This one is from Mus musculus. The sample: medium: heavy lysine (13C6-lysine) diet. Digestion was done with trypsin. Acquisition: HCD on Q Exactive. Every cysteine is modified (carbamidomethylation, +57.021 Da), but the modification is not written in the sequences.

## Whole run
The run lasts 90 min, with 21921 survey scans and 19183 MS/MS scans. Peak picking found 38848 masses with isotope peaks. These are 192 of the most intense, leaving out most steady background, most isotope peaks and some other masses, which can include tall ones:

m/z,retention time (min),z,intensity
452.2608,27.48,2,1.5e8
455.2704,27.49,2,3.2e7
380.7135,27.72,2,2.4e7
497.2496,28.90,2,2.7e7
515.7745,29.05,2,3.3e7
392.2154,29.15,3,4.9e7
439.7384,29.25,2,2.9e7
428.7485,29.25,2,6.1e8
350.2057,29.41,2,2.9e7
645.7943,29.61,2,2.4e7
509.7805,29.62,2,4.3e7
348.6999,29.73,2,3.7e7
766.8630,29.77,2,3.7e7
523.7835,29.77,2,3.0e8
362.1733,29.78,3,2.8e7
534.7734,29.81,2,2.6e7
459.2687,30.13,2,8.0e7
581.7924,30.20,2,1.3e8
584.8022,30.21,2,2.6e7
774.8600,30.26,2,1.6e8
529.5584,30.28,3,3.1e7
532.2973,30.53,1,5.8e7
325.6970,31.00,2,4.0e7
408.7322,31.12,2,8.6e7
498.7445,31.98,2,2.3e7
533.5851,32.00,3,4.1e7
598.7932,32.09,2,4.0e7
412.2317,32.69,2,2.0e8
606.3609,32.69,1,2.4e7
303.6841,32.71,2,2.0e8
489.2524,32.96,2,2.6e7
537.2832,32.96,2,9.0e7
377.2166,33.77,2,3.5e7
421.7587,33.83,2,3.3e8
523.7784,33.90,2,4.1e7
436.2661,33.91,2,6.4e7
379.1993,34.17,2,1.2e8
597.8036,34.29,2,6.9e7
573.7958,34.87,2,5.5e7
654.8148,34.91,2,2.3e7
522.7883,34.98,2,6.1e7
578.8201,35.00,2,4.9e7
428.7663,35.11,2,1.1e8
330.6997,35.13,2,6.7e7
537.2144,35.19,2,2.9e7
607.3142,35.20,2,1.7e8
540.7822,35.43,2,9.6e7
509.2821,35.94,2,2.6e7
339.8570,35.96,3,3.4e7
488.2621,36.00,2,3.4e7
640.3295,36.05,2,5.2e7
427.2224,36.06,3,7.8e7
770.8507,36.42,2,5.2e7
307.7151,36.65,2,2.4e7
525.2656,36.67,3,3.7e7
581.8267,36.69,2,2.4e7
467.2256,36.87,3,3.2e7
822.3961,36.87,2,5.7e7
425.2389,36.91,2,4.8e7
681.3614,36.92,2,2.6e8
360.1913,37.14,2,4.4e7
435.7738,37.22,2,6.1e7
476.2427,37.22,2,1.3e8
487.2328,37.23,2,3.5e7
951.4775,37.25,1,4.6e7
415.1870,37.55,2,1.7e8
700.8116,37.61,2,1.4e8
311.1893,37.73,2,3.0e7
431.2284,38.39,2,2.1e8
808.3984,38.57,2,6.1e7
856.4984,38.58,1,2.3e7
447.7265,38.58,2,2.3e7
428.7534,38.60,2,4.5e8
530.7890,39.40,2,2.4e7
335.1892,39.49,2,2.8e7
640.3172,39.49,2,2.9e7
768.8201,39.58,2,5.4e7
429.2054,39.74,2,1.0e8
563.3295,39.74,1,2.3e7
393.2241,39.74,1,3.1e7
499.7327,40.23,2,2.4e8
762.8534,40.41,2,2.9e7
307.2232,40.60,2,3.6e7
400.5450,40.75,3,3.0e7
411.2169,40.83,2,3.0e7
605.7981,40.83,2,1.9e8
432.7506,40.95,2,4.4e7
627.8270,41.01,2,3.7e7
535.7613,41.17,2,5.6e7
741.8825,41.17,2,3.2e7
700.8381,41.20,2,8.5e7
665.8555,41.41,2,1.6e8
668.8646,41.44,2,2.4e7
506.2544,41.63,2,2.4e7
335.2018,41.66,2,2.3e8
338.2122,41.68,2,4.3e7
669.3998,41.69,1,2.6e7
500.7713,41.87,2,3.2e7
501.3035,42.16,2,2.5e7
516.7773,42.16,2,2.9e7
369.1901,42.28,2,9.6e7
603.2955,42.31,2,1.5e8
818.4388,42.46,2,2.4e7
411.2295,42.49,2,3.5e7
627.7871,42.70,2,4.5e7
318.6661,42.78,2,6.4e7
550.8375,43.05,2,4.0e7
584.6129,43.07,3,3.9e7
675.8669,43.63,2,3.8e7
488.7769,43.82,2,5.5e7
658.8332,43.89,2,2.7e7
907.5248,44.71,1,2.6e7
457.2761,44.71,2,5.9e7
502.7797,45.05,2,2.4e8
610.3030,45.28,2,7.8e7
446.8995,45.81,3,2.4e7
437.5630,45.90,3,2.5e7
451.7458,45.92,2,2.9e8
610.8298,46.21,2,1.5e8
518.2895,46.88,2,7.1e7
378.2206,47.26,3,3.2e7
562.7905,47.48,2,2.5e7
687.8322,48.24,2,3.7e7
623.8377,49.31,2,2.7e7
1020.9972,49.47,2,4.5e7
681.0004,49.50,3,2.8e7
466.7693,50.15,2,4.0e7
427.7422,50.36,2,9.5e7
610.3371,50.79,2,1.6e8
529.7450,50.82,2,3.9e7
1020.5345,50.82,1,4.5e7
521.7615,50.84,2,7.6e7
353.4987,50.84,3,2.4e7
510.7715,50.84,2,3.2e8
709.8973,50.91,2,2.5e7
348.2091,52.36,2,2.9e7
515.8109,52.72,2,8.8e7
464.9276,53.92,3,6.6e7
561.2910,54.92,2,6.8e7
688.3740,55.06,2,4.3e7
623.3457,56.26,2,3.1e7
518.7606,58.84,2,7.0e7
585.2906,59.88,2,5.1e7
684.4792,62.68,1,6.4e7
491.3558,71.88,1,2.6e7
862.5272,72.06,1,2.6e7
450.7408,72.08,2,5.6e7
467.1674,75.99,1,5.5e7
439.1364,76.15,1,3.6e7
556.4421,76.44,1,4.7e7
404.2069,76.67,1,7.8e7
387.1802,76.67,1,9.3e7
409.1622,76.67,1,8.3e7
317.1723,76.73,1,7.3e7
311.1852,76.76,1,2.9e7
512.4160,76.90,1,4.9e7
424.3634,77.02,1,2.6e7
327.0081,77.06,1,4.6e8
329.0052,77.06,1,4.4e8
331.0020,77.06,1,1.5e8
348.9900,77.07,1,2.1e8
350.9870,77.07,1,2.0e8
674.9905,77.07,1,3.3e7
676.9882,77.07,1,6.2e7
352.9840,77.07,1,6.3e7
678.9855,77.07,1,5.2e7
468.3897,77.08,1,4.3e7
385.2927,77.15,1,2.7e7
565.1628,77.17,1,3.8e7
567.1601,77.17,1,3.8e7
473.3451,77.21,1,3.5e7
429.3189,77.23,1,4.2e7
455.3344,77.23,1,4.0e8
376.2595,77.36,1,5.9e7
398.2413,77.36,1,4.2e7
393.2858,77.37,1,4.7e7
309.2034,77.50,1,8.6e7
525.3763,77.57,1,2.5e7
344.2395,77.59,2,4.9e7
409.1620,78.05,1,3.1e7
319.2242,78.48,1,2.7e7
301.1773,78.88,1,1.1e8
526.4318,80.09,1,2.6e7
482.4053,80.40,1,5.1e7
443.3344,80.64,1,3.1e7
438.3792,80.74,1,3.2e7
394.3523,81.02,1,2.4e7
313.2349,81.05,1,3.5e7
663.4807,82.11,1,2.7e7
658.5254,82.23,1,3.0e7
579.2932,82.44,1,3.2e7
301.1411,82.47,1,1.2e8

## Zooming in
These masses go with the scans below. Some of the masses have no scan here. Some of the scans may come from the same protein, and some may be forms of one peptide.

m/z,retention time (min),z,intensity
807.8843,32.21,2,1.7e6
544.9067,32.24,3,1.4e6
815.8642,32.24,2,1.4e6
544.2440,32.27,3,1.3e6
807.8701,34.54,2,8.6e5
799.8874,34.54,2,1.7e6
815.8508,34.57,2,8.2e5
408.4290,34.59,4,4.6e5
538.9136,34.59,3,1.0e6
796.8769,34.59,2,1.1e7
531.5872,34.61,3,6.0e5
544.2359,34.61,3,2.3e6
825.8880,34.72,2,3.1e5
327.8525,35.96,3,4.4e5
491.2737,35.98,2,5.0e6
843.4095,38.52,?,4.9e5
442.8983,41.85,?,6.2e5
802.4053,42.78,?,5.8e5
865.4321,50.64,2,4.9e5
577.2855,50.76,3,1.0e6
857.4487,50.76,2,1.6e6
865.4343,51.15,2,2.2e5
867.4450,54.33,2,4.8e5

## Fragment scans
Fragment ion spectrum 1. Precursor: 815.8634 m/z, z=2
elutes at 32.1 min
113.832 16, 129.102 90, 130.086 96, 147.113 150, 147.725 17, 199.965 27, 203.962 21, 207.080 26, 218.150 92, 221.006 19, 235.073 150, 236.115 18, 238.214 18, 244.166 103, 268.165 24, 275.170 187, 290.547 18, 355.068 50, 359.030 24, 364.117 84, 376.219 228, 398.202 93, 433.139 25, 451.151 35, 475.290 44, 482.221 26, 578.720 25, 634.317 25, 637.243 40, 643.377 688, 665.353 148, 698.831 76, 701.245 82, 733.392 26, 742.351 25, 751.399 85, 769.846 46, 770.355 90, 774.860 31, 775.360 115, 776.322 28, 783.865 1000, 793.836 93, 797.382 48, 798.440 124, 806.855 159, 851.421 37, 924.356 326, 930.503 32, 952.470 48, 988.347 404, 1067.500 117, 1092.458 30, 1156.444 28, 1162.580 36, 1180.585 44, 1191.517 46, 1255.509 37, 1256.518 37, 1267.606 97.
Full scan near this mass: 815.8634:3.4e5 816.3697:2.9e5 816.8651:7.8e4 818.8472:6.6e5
Peak annotations: 147.11: y1; 218.15: y2; 275.17: y3; 376.22: y4; 475.29: y5; 643.38: y7; 851.42: y9; 952.47: y10; 1067.50: y11; 1180.59: y12; 1267.61: y13; 634.32: y13(2+); 698.83: y14(2+); 742.35: y15(2+); 235.07: b2; 364.12: b3; 451.15: b4; 988.35: b9; 1156.44: b11; 1255.51: b12; 129.10: y1-18; 130.09: y1-17; 1162.58: y12-18; 433.14: b4-18; 924.36: b9-64; 1191.52: b12-64; 207.08: a2; 783.87: parent-64(2+); 806.86: parent-18(2+); 268.17: int. PAV; 1256.52: b12 isotope
Candidates, best first:
- M(+15.99)SESLDTADPAVTGAK + a sodium ion in place of a proton (+21.982 Da) (site open) | 0.90
From: Ras-related protein Rab-3A (Rab3a, P63011)

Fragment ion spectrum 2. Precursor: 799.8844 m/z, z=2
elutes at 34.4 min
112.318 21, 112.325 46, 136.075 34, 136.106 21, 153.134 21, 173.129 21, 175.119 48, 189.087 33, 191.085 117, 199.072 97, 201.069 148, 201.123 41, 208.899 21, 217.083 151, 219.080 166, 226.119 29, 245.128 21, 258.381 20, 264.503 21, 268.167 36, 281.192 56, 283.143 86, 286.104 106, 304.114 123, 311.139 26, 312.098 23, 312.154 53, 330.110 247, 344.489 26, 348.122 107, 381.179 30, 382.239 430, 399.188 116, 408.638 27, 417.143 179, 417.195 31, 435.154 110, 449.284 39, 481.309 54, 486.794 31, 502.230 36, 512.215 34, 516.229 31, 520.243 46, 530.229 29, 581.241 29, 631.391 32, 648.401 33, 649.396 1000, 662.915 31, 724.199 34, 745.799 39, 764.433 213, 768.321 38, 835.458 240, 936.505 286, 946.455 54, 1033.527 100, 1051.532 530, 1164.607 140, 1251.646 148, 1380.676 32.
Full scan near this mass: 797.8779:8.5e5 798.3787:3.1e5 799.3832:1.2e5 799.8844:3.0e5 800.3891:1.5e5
Peak annotations: 153.13: y1; 281.19: y3; 382.24: y4; 481.31: y5; 649.40: y7; 764.43: y8; 835.46: y9; 936.51: y10; 1051.53: y11; 1164.61: y12; 1251.65: y13; 1380.68: y14; 219.08: b2; 348.12: b3; 435.15: b4; 136.11: y1-17; 631.39: y7-18; 1033.53: y11-18; 201.07: b2-18; 330.11: b3-18; 417.14: b4-18; 530.23: b5-18; 191.09: a2; 173.13: int. SL-28; 189.09: int. SE-28; 199.07: int. SE-18; 201.12: int. SL; 217.08: int. SE; 268.17: int. PAV; 286.10: int. SES-18; 304.11: int. SES; 417.20: int. SESL
Candidates, best first:
- MSESLDTADPAVTGAK(+6.02) | 0.99
From: Ras-related protein Rab-3A (Rab3a, P63011)

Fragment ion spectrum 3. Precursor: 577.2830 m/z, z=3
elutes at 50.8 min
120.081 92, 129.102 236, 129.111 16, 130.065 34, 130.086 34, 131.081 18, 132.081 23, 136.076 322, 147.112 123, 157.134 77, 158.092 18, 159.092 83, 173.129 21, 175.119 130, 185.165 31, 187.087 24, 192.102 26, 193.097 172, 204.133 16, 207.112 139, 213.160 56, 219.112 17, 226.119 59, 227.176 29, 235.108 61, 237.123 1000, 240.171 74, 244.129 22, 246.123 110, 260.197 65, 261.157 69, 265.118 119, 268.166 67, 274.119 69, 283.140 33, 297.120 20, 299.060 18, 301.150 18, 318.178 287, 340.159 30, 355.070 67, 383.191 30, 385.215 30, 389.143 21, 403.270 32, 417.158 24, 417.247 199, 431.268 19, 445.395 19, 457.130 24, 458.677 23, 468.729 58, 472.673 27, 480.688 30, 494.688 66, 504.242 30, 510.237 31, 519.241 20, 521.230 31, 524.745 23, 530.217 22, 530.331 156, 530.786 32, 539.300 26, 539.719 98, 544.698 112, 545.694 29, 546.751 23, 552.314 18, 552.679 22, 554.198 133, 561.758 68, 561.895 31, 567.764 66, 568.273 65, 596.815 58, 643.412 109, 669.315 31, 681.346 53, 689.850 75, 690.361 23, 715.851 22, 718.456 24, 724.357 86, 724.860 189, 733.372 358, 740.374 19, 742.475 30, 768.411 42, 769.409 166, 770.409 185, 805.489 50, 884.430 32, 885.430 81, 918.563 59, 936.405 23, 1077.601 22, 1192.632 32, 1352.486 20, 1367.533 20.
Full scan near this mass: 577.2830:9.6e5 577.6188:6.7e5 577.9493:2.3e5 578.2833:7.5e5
Peak annotations: no assignments
Candidates, best first: no peptide assigned

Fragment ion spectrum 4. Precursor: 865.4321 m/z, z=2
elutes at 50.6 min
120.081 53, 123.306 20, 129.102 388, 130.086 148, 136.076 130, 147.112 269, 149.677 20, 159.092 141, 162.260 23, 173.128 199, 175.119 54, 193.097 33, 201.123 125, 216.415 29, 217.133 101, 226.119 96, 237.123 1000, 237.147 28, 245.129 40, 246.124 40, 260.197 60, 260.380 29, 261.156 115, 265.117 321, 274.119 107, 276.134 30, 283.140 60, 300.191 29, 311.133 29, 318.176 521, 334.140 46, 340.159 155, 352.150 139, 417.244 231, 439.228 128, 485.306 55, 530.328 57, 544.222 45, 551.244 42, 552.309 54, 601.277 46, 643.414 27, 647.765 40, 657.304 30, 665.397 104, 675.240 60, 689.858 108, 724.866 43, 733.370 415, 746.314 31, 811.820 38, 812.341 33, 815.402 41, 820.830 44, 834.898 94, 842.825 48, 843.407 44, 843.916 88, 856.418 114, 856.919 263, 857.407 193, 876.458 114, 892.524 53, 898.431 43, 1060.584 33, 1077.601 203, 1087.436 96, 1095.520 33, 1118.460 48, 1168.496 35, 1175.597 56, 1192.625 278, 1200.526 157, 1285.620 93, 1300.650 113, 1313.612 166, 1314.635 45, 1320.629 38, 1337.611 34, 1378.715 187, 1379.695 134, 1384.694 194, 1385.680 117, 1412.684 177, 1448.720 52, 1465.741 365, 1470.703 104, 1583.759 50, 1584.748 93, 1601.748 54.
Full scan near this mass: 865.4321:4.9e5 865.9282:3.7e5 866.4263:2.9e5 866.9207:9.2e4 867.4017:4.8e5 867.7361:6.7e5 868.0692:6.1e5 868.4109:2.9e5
Peak annotations: 147.11: y1; 261.16: y2; 318.18: y3; 417.24: y4; 530.33: y5; 643.41: y6; 1192.63: y11; 1378.72: y12; 689.86: y12(2+); 1465.74: y13; 733.37: y13(2+); 265.12: b2; 352.15: b3; 675.24: b5; 1087.44: b9; 1200.53: b10; 1313.61: b11; 1412.68: b12; 1583.76: b14; 129.10: y1-18; 130.09: y1-17; 1175.60: y11-17; 1448.72: y13-17; 724.87: y13-17(2+); 334.14: b3-18; 237.12: a2; 1285.62: a11; 1384.69: a12; 856.42: parent-18(2+); 856.92: parent-17(2+); 246.12: int. SW-28; 274.12: int. SW; 136.08: imm Y; 159.09: imm W
Candidates, best first:
- TYSWDNAQVLLVGNK plus a sodium ion in place of a proton (+21.982 Da), site not determined | 0.65
- TYSWDNAQVILVGNK plus a sodium ion in place of a proton (+21.982 Da), site not determined | 0.25
From: Ras-related protein Rab-3A (Rab3a, P63011) (or a close relative)

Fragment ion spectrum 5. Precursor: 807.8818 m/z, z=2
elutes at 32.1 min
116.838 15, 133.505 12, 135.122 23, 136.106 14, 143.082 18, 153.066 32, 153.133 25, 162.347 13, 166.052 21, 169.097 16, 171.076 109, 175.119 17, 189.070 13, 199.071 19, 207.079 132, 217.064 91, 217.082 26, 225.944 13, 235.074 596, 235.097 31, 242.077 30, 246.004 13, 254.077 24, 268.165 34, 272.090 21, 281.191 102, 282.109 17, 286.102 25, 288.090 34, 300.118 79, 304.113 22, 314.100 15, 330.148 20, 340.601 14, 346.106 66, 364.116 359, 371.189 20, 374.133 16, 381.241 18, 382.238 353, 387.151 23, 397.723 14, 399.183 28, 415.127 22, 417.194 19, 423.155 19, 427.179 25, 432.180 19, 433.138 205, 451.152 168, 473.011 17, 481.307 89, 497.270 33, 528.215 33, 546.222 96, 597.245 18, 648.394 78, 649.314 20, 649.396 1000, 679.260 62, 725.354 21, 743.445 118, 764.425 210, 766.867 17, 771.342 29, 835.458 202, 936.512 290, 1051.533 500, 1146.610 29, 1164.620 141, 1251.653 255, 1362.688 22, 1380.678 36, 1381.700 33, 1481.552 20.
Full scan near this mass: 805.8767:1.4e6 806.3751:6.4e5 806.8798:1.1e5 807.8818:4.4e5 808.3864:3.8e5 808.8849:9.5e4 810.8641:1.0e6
Compared with scan 2, the neutral mass is about 15.99 Da heavier. Recurring here: scan 2's y7, y8, y9, y10, y11, y12, y13 and y14. Shifted by that mass: that scan's b2 to 235.07, b3 to 364.12, b4 to 451.15.
Peak annotations: 153.13: y1; 281.19: y3; 382.24: y4; 481.31: y5; 649.40: y7; 764.43: y8; 835.46: y9; 936.51: y10; 1051.53: y11; 1164.62: y12; 1251.65: y13; 1380.68: y14; 235.07: b2; 364.12: b3; 451.15: b4; 679.26: b6; 135.12: y1-18; 136.11: y1-17; 1146.61: y12-18; 1362.69: y14-18; 725.35: y15-18(2+); 171.08: b2-64; 217.06: b2-18; 300.12: b3-64; 346.11: b3-18; 387.15: b4-64; 433.14: b4-18; 546.22: b5-18; 207.08: a2; 423.16: a4; 169.10: int. PA; 199.07: int. SE-18; 217.08: int. SE; 268.17: int. PAV; 286.10: int. SES-18; 304.11: int. SES; 417.19: int. SESL; 497.27: int. PAVTGA
Candidates, best first:
- M(+15.99)SESLDTADPAVTGAK(+6.02) | 0.99
From: Ras-related protein Rab-3A (Rab3a, P63011)

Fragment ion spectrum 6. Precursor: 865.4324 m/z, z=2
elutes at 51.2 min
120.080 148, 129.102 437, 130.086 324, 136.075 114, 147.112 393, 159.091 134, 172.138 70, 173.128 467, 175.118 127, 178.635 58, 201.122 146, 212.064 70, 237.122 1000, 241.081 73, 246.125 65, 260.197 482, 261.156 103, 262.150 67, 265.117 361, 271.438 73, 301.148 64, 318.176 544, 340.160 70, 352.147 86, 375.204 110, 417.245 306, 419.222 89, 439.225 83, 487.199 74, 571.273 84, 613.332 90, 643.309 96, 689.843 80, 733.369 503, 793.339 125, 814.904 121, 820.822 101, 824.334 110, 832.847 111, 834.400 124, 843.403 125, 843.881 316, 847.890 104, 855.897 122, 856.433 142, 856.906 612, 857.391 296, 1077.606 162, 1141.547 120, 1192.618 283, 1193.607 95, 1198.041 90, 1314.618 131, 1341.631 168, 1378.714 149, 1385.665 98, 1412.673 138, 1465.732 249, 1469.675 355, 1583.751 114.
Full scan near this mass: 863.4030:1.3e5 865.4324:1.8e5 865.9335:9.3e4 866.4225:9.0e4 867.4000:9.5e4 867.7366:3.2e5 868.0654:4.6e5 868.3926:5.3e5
Peak annotations: 147.11: y1; 261.16: y2; 318.18: y3; 417.25: y4; 1192.62: y11; 1378.71: y12; 1465.73: y13; 733.37: y13(2+); 814.90: y14(2+); 265.12: b2; 352.15: b3; 1412.67: b12; 1469.68: b13; 1583.75: b14; 129.10: y1-18; 130.09: y1-17; 301.15: y3-17; 237.12: a2; 856.43: parent-18(2+); 856.91: parent-17(2+); 136.08: imm Y; 159.09: imm W
Candidates, best first:
- TYSWDNAQVLLVGNK plus a sodium ion in place of a proton (+21.982 Da), site not determined | 0.65
- TYSWDNAQVILVGNK with a sodium ion in place of a proton (+21.982 Da); the site is not settled | 0.25
From: Ras-related protein Rab-3A (Rab3a, P63011) (or a close relative)

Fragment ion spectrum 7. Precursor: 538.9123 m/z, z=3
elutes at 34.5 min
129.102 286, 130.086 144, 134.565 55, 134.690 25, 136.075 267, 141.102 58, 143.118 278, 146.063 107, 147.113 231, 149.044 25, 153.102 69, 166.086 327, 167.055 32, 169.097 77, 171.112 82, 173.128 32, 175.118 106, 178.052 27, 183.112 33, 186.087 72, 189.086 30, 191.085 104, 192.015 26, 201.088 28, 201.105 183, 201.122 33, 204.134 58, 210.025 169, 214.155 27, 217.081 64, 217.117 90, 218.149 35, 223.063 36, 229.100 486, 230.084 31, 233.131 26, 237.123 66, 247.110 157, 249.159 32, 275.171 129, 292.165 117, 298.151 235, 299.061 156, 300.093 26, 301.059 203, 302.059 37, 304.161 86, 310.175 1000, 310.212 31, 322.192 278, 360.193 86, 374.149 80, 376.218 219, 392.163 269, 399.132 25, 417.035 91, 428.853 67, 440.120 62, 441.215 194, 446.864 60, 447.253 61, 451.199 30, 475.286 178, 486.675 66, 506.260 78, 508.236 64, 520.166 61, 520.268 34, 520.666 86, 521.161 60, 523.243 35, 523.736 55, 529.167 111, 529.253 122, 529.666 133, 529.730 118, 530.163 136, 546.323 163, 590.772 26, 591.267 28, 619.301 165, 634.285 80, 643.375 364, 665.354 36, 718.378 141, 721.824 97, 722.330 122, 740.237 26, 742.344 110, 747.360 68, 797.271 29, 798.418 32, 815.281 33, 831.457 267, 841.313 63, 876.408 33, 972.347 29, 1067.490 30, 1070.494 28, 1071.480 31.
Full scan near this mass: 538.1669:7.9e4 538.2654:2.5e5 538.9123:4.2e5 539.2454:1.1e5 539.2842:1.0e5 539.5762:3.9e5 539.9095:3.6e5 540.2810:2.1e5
Against scan 1, the neutral mass is about 16.00 Da lighter. The peaks in common include scan 1's y1, y2, y3, y4, y5, y7, y11 and y15(2+). Moved by the same mass: that scan's b9 to 972.35.
Peak annotations: 147.11: y1; 218.15: y2; 275.17: y3; 376.22: y4; 475.29: y5; 546.32: y6; 643.38: y7; 322.19: y7(2+); 1067.49: y11; 742.34: y15(2+); 972.35: b9; 129.10: y1-18; 130.09: y1-17; 201.12: y2-17; 191.09: a2
Candidates, best first:
- MSESLDTADPAVTGAK + a sodium ion in place of a proton (+21.982 Da) (site open) | 0.90
From: Ras-related protein Rab-3A (Rab3a, P63011)

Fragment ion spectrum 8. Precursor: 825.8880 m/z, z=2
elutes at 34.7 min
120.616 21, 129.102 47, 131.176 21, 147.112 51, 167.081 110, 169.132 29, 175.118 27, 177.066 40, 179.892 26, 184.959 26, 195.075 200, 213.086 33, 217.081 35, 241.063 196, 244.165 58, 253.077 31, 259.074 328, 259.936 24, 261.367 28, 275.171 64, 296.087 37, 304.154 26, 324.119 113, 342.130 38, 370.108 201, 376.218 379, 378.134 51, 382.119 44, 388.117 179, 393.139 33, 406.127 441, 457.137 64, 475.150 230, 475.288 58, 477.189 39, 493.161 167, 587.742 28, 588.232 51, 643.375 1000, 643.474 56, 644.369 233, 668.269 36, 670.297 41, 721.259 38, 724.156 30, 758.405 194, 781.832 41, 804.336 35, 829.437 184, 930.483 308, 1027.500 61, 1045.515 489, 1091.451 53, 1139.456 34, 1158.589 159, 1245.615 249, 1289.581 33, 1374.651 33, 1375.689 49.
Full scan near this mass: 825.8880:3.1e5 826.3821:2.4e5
Against scan 1, this peptide measures about 20.05 Da heavier. Recurring here: scan 1's y1, y3, y4, y5 and y7.
Peak annotations: 147.11: y1; 275.17: y3; 376.22: y4; 475.29: y5; 643.38: y7; 758.41: y8; 829.44: y9; 930.48: y10; 1045.52: y11; 1158.59: y12; 1245.62: y13; 1374.65: y14; 406.13: b3; 493.16: b4; 721.26: b6; 129.10: y1-18; 1027.50: y11-18; 213.09: b2-64; 259.07: b2-18; 342.13: b3-64; 388.12: b3-18; 475.15: b4-18; 588.23: b5-18; 378.13: a3; 217.08: int. SE
Candidates, best first:
- (+42.01)-M(+15.99)SESLDTADPAVTGAK | 0.90
From: Ras-related protein Rab-3A (Rab3a, P63011)

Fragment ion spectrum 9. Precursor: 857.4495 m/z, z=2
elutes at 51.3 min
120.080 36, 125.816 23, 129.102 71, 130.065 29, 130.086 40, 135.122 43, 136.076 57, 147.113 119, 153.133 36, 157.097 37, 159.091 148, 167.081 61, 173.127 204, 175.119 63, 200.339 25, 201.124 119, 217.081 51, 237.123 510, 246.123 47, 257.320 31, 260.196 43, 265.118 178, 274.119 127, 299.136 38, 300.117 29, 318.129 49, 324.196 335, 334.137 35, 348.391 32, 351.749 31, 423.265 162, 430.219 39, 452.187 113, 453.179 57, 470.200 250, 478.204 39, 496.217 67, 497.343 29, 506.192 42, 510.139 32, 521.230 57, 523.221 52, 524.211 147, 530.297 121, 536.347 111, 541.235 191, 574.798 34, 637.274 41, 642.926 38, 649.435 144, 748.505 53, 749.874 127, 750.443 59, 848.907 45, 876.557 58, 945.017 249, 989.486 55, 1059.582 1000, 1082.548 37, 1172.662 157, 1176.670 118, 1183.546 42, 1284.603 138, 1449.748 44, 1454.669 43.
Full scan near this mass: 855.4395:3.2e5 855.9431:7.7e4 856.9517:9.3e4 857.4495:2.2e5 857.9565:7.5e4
Peak annotations: 153.13: y1; 324.20: y3; 423.27: y4; 536.35: y5; 649.44: y6; 748.51: y7; 876.56: y8; 1176.67: y11; 265.12: b2; 135.12: y1-18; 334.14: b3-18; 237.12: a2; 136.08: imm Y; 159.09: imm W
Candidates, best first:
- TYSWDNAQVLLVGNK(+6.02) | 0.70
- TYSWDNAQVILVGNK(+6.02) | 0.30
From: Ras-related protein Rab-3A (Rab3a, P63011) (or a close relative)

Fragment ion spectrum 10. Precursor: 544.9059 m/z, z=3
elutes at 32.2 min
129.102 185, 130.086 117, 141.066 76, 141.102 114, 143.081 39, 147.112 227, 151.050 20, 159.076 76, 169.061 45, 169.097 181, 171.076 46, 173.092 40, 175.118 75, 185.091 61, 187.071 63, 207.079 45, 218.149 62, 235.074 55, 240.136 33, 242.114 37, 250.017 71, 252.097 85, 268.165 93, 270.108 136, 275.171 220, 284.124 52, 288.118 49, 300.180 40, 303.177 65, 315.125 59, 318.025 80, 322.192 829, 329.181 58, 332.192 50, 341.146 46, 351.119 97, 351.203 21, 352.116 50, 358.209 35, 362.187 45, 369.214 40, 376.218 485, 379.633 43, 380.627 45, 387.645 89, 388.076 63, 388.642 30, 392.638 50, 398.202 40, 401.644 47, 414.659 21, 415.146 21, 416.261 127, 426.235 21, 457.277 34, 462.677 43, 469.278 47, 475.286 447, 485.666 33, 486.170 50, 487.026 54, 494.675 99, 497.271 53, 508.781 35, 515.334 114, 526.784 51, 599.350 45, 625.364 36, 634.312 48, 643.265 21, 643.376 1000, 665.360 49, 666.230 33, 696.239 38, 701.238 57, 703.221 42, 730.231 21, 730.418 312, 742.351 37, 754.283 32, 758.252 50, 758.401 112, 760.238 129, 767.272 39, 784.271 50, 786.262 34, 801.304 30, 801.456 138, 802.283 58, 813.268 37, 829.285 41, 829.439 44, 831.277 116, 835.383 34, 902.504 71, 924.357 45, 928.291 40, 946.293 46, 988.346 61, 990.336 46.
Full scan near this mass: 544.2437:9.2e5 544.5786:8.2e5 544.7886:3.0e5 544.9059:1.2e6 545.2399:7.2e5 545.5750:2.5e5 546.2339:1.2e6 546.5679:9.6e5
Relative to scan 1, this peptide measures about 1.98 Da heavier. Recurring here: scan 1's b2, y1, y2, y3, y4, y5 and y7. Shifted by that mass: scan 1's b9 to 990.34.
Peak annotations: 147.11: y1; 218.15: y2; 275.17: y3; 376.22: y4; 475.29: y5; 643.38: y7; 322.19: y7(2+); 758.40: y8; 829.44: y9; 235.07: b2; 388.08: b3; 703.22: b6; 990.34: b9; 129.10: y1-18; 130.09: y1-17; 358.21: y4-18; 457.28: y5-18; 625.36: y7-18; 171.08: b2-64; 207.08: a2; 141.07: int. TG-18; 141.10: int. PA-28; 159.08: int. TG; 169.10: int. PA; 173.09: int. TA; 187.07: int. AD; 268.17: int. PAV; 270.11: int. DTA-18; 284.12: int. ADP; 288.12: int. DTA; 329.18: int. AVTG; 369.21: int. PAVT; 426.24: int. PAVTG; 497.27: int. PAVTGA
Candidates, best first:
- M(+15.99)SESLDTADPAVTGAK + an aluminium ion in place of three protons (+23.958 Da) (site open) | 0.90
From: Ras-related protein Rab-3A (Rab3a, P63011)

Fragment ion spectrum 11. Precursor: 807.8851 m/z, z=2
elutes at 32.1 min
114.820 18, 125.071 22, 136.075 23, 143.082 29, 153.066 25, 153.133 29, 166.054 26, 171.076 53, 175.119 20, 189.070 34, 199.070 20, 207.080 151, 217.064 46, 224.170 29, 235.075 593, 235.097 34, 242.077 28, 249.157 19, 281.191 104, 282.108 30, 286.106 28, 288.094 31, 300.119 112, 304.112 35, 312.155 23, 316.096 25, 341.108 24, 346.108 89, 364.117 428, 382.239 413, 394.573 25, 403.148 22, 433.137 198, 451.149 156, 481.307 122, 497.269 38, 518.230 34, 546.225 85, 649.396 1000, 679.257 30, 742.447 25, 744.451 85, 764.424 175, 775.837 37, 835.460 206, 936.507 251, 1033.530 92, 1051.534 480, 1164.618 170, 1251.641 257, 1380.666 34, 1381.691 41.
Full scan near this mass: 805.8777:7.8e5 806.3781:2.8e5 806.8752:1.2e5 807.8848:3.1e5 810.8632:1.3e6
Same precursor as scan 5 and at about the same time. Shared peaks include that scan's y5, y7, y8, y9, y10, y11, y12 and y13.
Peak annotations: 153.13: y1; 224.17: y2; 281.19: y3; 382.24: y4; 481.31: y5; 649.40: y7; 764.42: y8; 835.46: y9; 936.51: y10; 1051.53: y11; 1164.62: y12; 1251.64: y13; 235.08: b2; 364.12: b3; 451.15: b4; 679.26: b6; 1033.53: y11-18; 171.08: b2-64; 217.06: b2-18; 300.12: b3-64; 346.11: b3-18; 433.14: b4-18; 546.23: b5-18; 207.08: a2; 304.11: int. SES; 403.15: int. DTAD; 497.27: int. PAVTGA
Candidates, best first:
- M(+15.99)SESLDTADPAVTGAK(+6.02) | 0.99
From: Ras-related protein Rab-3A (Rab3a, P63011)

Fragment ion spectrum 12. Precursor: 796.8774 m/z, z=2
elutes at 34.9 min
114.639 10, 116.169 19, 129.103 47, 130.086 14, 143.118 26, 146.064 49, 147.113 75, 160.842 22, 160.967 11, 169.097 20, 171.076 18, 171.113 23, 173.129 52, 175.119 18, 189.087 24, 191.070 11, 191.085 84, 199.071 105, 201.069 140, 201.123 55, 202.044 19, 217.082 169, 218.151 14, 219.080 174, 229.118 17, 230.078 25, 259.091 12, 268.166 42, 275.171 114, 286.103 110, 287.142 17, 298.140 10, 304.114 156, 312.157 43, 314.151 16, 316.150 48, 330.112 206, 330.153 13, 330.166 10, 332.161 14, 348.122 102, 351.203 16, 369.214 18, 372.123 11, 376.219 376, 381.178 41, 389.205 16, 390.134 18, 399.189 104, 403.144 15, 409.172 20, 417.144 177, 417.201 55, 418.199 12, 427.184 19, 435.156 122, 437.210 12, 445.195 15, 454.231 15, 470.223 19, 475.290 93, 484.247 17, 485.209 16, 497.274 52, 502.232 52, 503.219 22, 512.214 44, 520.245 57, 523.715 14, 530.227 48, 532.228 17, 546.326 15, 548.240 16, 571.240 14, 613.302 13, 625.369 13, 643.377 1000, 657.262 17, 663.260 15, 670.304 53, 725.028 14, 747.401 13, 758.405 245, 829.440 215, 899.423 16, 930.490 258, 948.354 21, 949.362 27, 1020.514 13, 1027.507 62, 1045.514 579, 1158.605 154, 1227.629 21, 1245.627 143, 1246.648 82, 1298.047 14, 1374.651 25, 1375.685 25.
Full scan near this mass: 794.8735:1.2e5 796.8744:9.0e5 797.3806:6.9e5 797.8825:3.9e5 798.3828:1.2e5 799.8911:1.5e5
Relative to scan 2, the neutral mass is about 6.01 Da lighter. Shared peaks include that scan's b2, b3 and b4. Shifted by that mass: that scan's y3 to 275.17, y4 to 376.22, y5 to 475.29, y7 to 643.38, y8 to 758.41.
Peak annotations: 147.11: y1; 218.15: y2; 275.17: y3; 376.22: y4; 475.29: y5; 546.33: y6; 643.38: y7; 758.41: y8; 829.44: y9; 930.49: y10; 1045.51: y11; 1158.61: y12; 1245.63: y13; 219.08: b2; 348.12: b3; 435.16: b4; 548.24: b5; 663.26: b6; 129.10: y1-18; 130.09: y1-17; 201.12: y2-17; 625.37: y7-18; 1027.51: y11-18; 1227.63: y13-18; 201.07: b2-18; 330.11: b3-18; 417.14: b4-18; 530.23: b5-18; 191.09: a2; 520.25: a5; 143.12: int. AV-28; 169.10: int. PA; 171.11: int. AV; 189.09: int. SE-28; 199.07: int. SE-18; 217.08: int. SE; 229.12: int. LD; 268.17: int. PAV; 286.10: int. SES-18; 298.14: int. SLD-18; 304.11: int. SES; 312.16: int. ESL-18; 316.15: int. SLD; 330.17: int. ESL; 369.21: int. PAVT; 403.14: int. DTAD; 417.20: int. SESL; 445.20: int. ESLD; 497.27: int. PAVTGA
Candidates, best first:
- MSESLDTADPAVTGAK | 0.99
From: Ras-related protein Rab-3A (Rab3a, P63011)

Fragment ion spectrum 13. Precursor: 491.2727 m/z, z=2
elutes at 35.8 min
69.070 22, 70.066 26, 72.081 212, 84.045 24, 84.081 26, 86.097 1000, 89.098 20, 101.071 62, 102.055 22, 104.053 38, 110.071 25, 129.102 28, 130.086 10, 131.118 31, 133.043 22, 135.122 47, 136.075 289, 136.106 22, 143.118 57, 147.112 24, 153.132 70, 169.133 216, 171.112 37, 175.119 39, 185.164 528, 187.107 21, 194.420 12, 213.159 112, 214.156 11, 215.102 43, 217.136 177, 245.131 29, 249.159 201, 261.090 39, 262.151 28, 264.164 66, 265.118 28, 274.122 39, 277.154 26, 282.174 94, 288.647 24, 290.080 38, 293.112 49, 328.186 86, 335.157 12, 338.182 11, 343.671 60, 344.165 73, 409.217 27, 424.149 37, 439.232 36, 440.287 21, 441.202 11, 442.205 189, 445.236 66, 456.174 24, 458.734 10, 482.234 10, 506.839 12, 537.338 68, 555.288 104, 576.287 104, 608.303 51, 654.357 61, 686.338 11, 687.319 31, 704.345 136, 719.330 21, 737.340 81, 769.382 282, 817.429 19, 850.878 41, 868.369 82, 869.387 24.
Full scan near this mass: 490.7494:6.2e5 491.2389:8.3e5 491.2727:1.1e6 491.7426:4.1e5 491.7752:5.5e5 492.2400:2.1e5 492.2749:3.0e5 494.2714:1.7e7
Peak annotations: 153.13: y1; 282.17: y2; 442.21: y3; 555.29: y4; 654.36: y5; 769.38: y6; 213.16: b2; 328.19: b3; 135.12: y1-18; 136.11: y1-17; 264.16: y2-18; 185.16: a2; 187.11: int. VD-28; 215.10: int. VD; 274.12: int. IC; 290.08: int. CE; 72.08: imm V; 84.05: imm E-18; 86.10: imm L/I; 102.06: imm E; 133.04: imm C(cam)
Candidates, best first:
- LVDVICEK(+6.02) | 0.99
From: Ras-related protein Rab-3A (Rab3a, P63011)

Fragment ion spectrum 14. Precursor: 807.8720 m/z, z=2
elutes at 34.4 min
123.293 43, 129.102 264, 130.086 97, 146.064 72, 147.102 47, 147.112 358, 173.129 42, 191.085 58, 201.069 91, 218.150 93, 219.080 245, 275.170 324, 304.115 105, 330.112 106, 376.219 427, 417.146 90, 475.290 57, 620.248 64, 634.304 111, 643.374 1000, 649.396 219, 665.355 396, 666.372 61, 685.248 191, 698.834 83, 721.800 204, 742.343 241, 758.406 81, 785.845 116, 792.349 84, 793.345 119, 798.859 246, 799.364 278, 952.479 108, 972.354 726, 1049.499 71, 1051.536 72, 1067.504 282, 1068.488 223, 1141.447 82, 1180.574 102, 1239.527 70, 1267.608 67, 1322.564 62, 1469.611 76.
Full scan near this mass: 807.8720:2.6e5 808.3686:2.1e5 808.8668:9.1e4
The same neutral mass as scan 7, at another charge and at about the same time. A modification may sit on another residue here, which would move the fragments between the two sites. Shared peaks include scan 7's y1, y2, y3, y4, y5, y7, y11 and y15(2+).
Peak annotations: 147.11: y1; 218.15: y2; 275.17: y3; 376.22: y4; 475.29: y5; 643.37: y7; 758.41: y8; 1067.50: y11; 1180.57: y12; 1267.61: y13; 634.30: y13(2+); 698.83: y14(2+); 742.34: y15(2+); 219.08: b2; 685.25: b6; 972.35: b9; 1239.53: b12; 129.10: y1-18; 130.09: y1-17; 1049.50: y11-18; 201.07: b2-18; 330.11: b3-18; 417.15: b4-18; 1322.56: b13-18; 191.09: a2; 798.86: parent-18(2+); 799.36: parent-17(2+); 304.12: int. SES
Candidates, best first:
- MSESLDTADPAVTGAK, carrying a sodium ion in place of a proton (+21.982 Da) at an undetermined site | 0.90
From: Ras-related protein Rab-3A (Rab3a, P63011)

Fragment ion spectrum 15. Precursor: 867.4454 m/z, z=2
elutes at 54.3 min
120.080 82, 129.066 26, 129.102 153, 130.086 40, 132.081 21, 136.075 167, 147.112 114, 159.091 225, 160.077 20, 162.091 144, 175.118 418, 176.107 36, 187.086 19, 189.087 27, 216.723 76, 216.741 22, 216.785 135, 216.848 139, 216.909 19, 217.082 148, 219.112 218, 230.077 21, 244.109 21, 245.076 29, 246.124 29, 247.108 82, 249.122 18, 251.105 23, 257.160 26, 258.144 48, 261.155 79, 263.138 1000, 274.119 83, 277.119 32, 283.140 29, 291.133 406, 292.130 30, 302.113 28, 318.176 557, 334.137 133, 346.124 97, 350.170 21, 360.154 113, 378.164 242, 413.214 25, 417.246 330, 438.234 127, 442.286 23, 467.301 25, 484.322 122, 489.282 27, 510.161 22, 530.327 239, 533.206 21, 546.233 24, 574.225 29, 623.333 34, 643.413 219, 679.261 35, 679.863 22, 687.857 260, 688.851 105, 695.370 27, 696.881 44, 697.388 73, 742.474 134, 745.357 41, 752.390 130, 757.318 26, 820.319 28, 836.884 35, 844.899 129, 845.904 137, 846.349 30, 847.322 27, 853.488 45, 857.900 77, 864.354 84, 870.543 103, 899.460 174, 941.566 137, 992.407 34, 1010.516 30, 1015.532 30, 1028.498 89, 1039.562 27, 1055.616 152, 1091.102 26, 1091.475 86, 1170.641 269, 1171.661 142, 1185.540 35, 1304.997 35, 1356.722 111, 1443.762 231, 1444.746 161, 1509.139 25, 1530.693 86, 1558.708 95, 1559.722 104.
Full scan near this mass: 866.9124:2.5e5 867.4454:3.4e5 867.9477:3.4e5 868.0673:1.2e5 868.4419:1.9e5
Peak annotations: 147.11: y1; 261.16: y2; 318.18: y3; 417.25: y4; 530.33: y5; 643.41: y6; 742.47: y7; 870.54: y8; 941.57: y9; 1055.62: y10; 1170.64: y11; 1356.72: y12; 1443.76: y13; 291.13: b2; 378.16: b3; 679.26: b5; 864.35: b7; 992.41: b8; 1091.48: b9; 129.10: y1-18; 130.09: y1-17; 360.15: b3-18; 546.23: b4-18; 847.32: b7-17; 263.14: a2; 350.17: a3; 230.08: int. DN; 246.12: int. SW-28; 274.12: int. SW; 302.11: int. WD; 413.21: int. NAQV; 136.08: imm Y; 159.09: imm W
Candidates, best first:
- (+26.02)-TYSWDNAQVLLVGNK | 0.55
- (+26.02)-TYSWDNAQVILVGNK | 0.20
From: Ras-related protein Rab-3A (Rab3a, P63011) (or a close relative), if the peptide is right

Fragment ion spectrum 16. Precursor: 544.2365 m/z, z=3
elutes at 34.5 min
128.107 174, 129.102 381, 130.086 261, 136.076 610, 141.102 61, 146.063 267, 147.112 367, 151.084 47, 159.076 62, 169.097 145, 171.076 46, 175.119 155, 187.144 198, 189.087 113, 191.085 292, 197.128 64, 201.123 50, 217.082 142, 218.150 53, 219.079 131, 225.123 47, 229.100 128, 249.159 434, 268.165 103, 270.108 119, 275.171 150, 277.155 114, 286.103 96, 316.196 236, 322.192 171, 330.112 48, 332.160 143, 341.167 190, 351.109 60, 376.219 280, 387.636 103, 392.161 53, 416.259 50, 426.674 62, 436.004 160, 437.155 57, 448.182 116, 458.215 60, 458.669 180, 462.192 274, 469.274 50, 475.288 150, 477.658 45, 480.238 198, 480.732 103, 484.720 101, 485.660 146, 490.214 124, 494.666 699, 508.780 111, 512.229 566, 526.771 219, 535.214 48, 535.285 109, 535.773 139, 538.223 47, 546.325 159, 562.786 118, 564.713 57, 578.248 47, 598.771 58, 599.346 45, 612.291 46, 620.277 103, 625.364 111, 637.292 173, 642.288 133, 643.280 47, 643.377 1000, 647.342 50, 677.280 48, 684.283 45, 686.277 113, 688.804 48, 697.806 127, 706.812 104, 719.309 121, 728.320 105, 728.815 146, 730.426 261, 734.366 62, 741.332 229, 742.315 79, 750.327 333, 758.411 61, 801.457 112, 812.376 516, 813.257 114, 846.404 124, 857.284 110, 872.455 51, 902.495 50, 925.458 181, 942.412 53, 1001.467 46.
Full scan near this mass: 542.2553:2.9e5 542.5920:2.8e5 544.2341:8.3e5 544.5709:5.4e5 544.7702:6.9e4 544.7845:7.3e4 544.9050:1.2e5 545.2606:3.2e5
Compared with scan 12, this peptide measures about 37.95 Da heavier. The peaks in common include scan 12's y1, y2, y3, y4, y5, y6, y7 and y8.
Peak annotations: 147.11: y1; 218.15: y2; 275.17: y3; 376.22: y4; 475.29: y5; 546.33: y6; 643.38: y7; 322.19: y7(2+); 758.41: y8; 598.77: y12(2+); 642.29: y13(2+); 706.81: y14(2+); 750.33: y15(2+); 219.08: b2; 129.10: y1-18; 130.09: y1-17; 201.12: y2-17; 625.36: y7-18; 697.81: y14-18(2+); 741.33: y15-18(2+); 330.11: b3-18; 191.09: a2; 268.17: int. PAV
Candidates, best first:
- MSESLDTADPAVTGAK + a calcium ion in place of two protons (+37.947 Da) (site open) | 0.90
From: Ras-related protein Rab-3A (Rab3a, P63011)

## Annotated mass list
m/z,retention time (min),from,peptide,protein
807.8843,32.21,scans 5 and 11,M(+15.99)SESLDTADPAVTGAK(+6.02),Rab3a
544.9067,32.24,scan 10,M(+15.99)SESLDTADPAVTGAK + an aluminium ion in place of three protons (+23.958 Da) (site open),Rab3a
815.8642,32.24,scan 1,M(+15.99)SESLDTADPAVTGAK with a sodium ion in place of a proton (+21.982 Da) (unlocalised),Rab3a
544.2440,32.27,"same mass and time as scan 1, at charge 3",M(+15.99)SESLDTADPAVTGAK + a sodium ion in place of a proton (+21.982 Da) (site open),Rab3a
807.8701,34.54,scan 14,MSESLDTADPAVTGAK with a sodium ion in place of a proton (+21.982 Da) (unlocalised),Rab3a
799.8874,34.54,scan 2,MSESLDTADPAVTGAK(+6.02),Rab3a
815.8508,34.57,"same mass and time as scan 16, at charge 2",MSESLDTADPAVTGAK with a calcium ion in place of two protons (+37.947 Da) (unlocalised),Rab3a
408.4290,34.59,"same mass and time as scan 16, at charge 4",MSESLDTADPAVTGAK + a calcium ion in place of two protons (+37.947 Da) (site open),Rab3a
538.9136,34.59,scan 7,MSESLDTADPAVTGAK with a sodium ion in place of a proton (+21.982 Da) (unlocalised),Rab3a
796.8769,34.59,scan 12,MSESLDTADPAVTGAK,Rab3a
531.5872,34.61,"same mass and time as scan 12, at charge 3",MSESLDTADPAVTGAK,Rab3a
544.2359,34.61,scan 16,"MSESLDTADPAVTGAK, carrying a calcium ion in place of two protons (+37.947 Da) at an undetermined site",Rab3a
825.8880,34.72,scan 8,(+42.01)-M(+15.99)SESLDTADPAVTGAK,Rab3a
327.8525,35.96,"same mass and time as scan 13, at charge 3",LVDVICEK(+6.02),Rab3a
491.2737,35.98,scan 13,LVDVICEK(+6.02),Rab3a
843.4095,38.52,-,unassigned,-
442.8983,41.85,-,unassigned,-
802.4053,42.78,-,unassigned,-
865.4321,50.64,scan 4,"TYSWDNAQVLLVGNK and a sodium ion in place of a proton (+21.982 Da), position not fixed by the fragments (I or L uncertain)",Rab3a (or a close relative)
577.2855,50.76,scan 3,unassigned,-
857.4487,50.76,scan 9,TYSWDNAQVLLVGNK(+6.02) (I or L uncertain),Rab3a (or a close relative)
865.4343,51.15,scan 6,TYSWDNAQVLLVGNK + a sodium ion in place of a proton (+21.982 Da) (site open) (I or L uncertain),Rab3a (or a close relative)
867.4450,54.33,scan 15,(+26.02)-TYSWDNAQVLLVGNK (uncertain),"Rab3a (or a close relative), if the peptide is right"

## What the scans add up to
- Scans 1, 2, 4, 5, 6, 7, 8, 9, 10, 11, 12, 13, 14 and 16: 3 peptides of Ras-related protein Rab-3A (Rab3a, P63011). These scans cover residues 122-136 and 179-202 of its 220 residues. 1 of the peptides could also come from a close relative. Scan 15 may belong here too.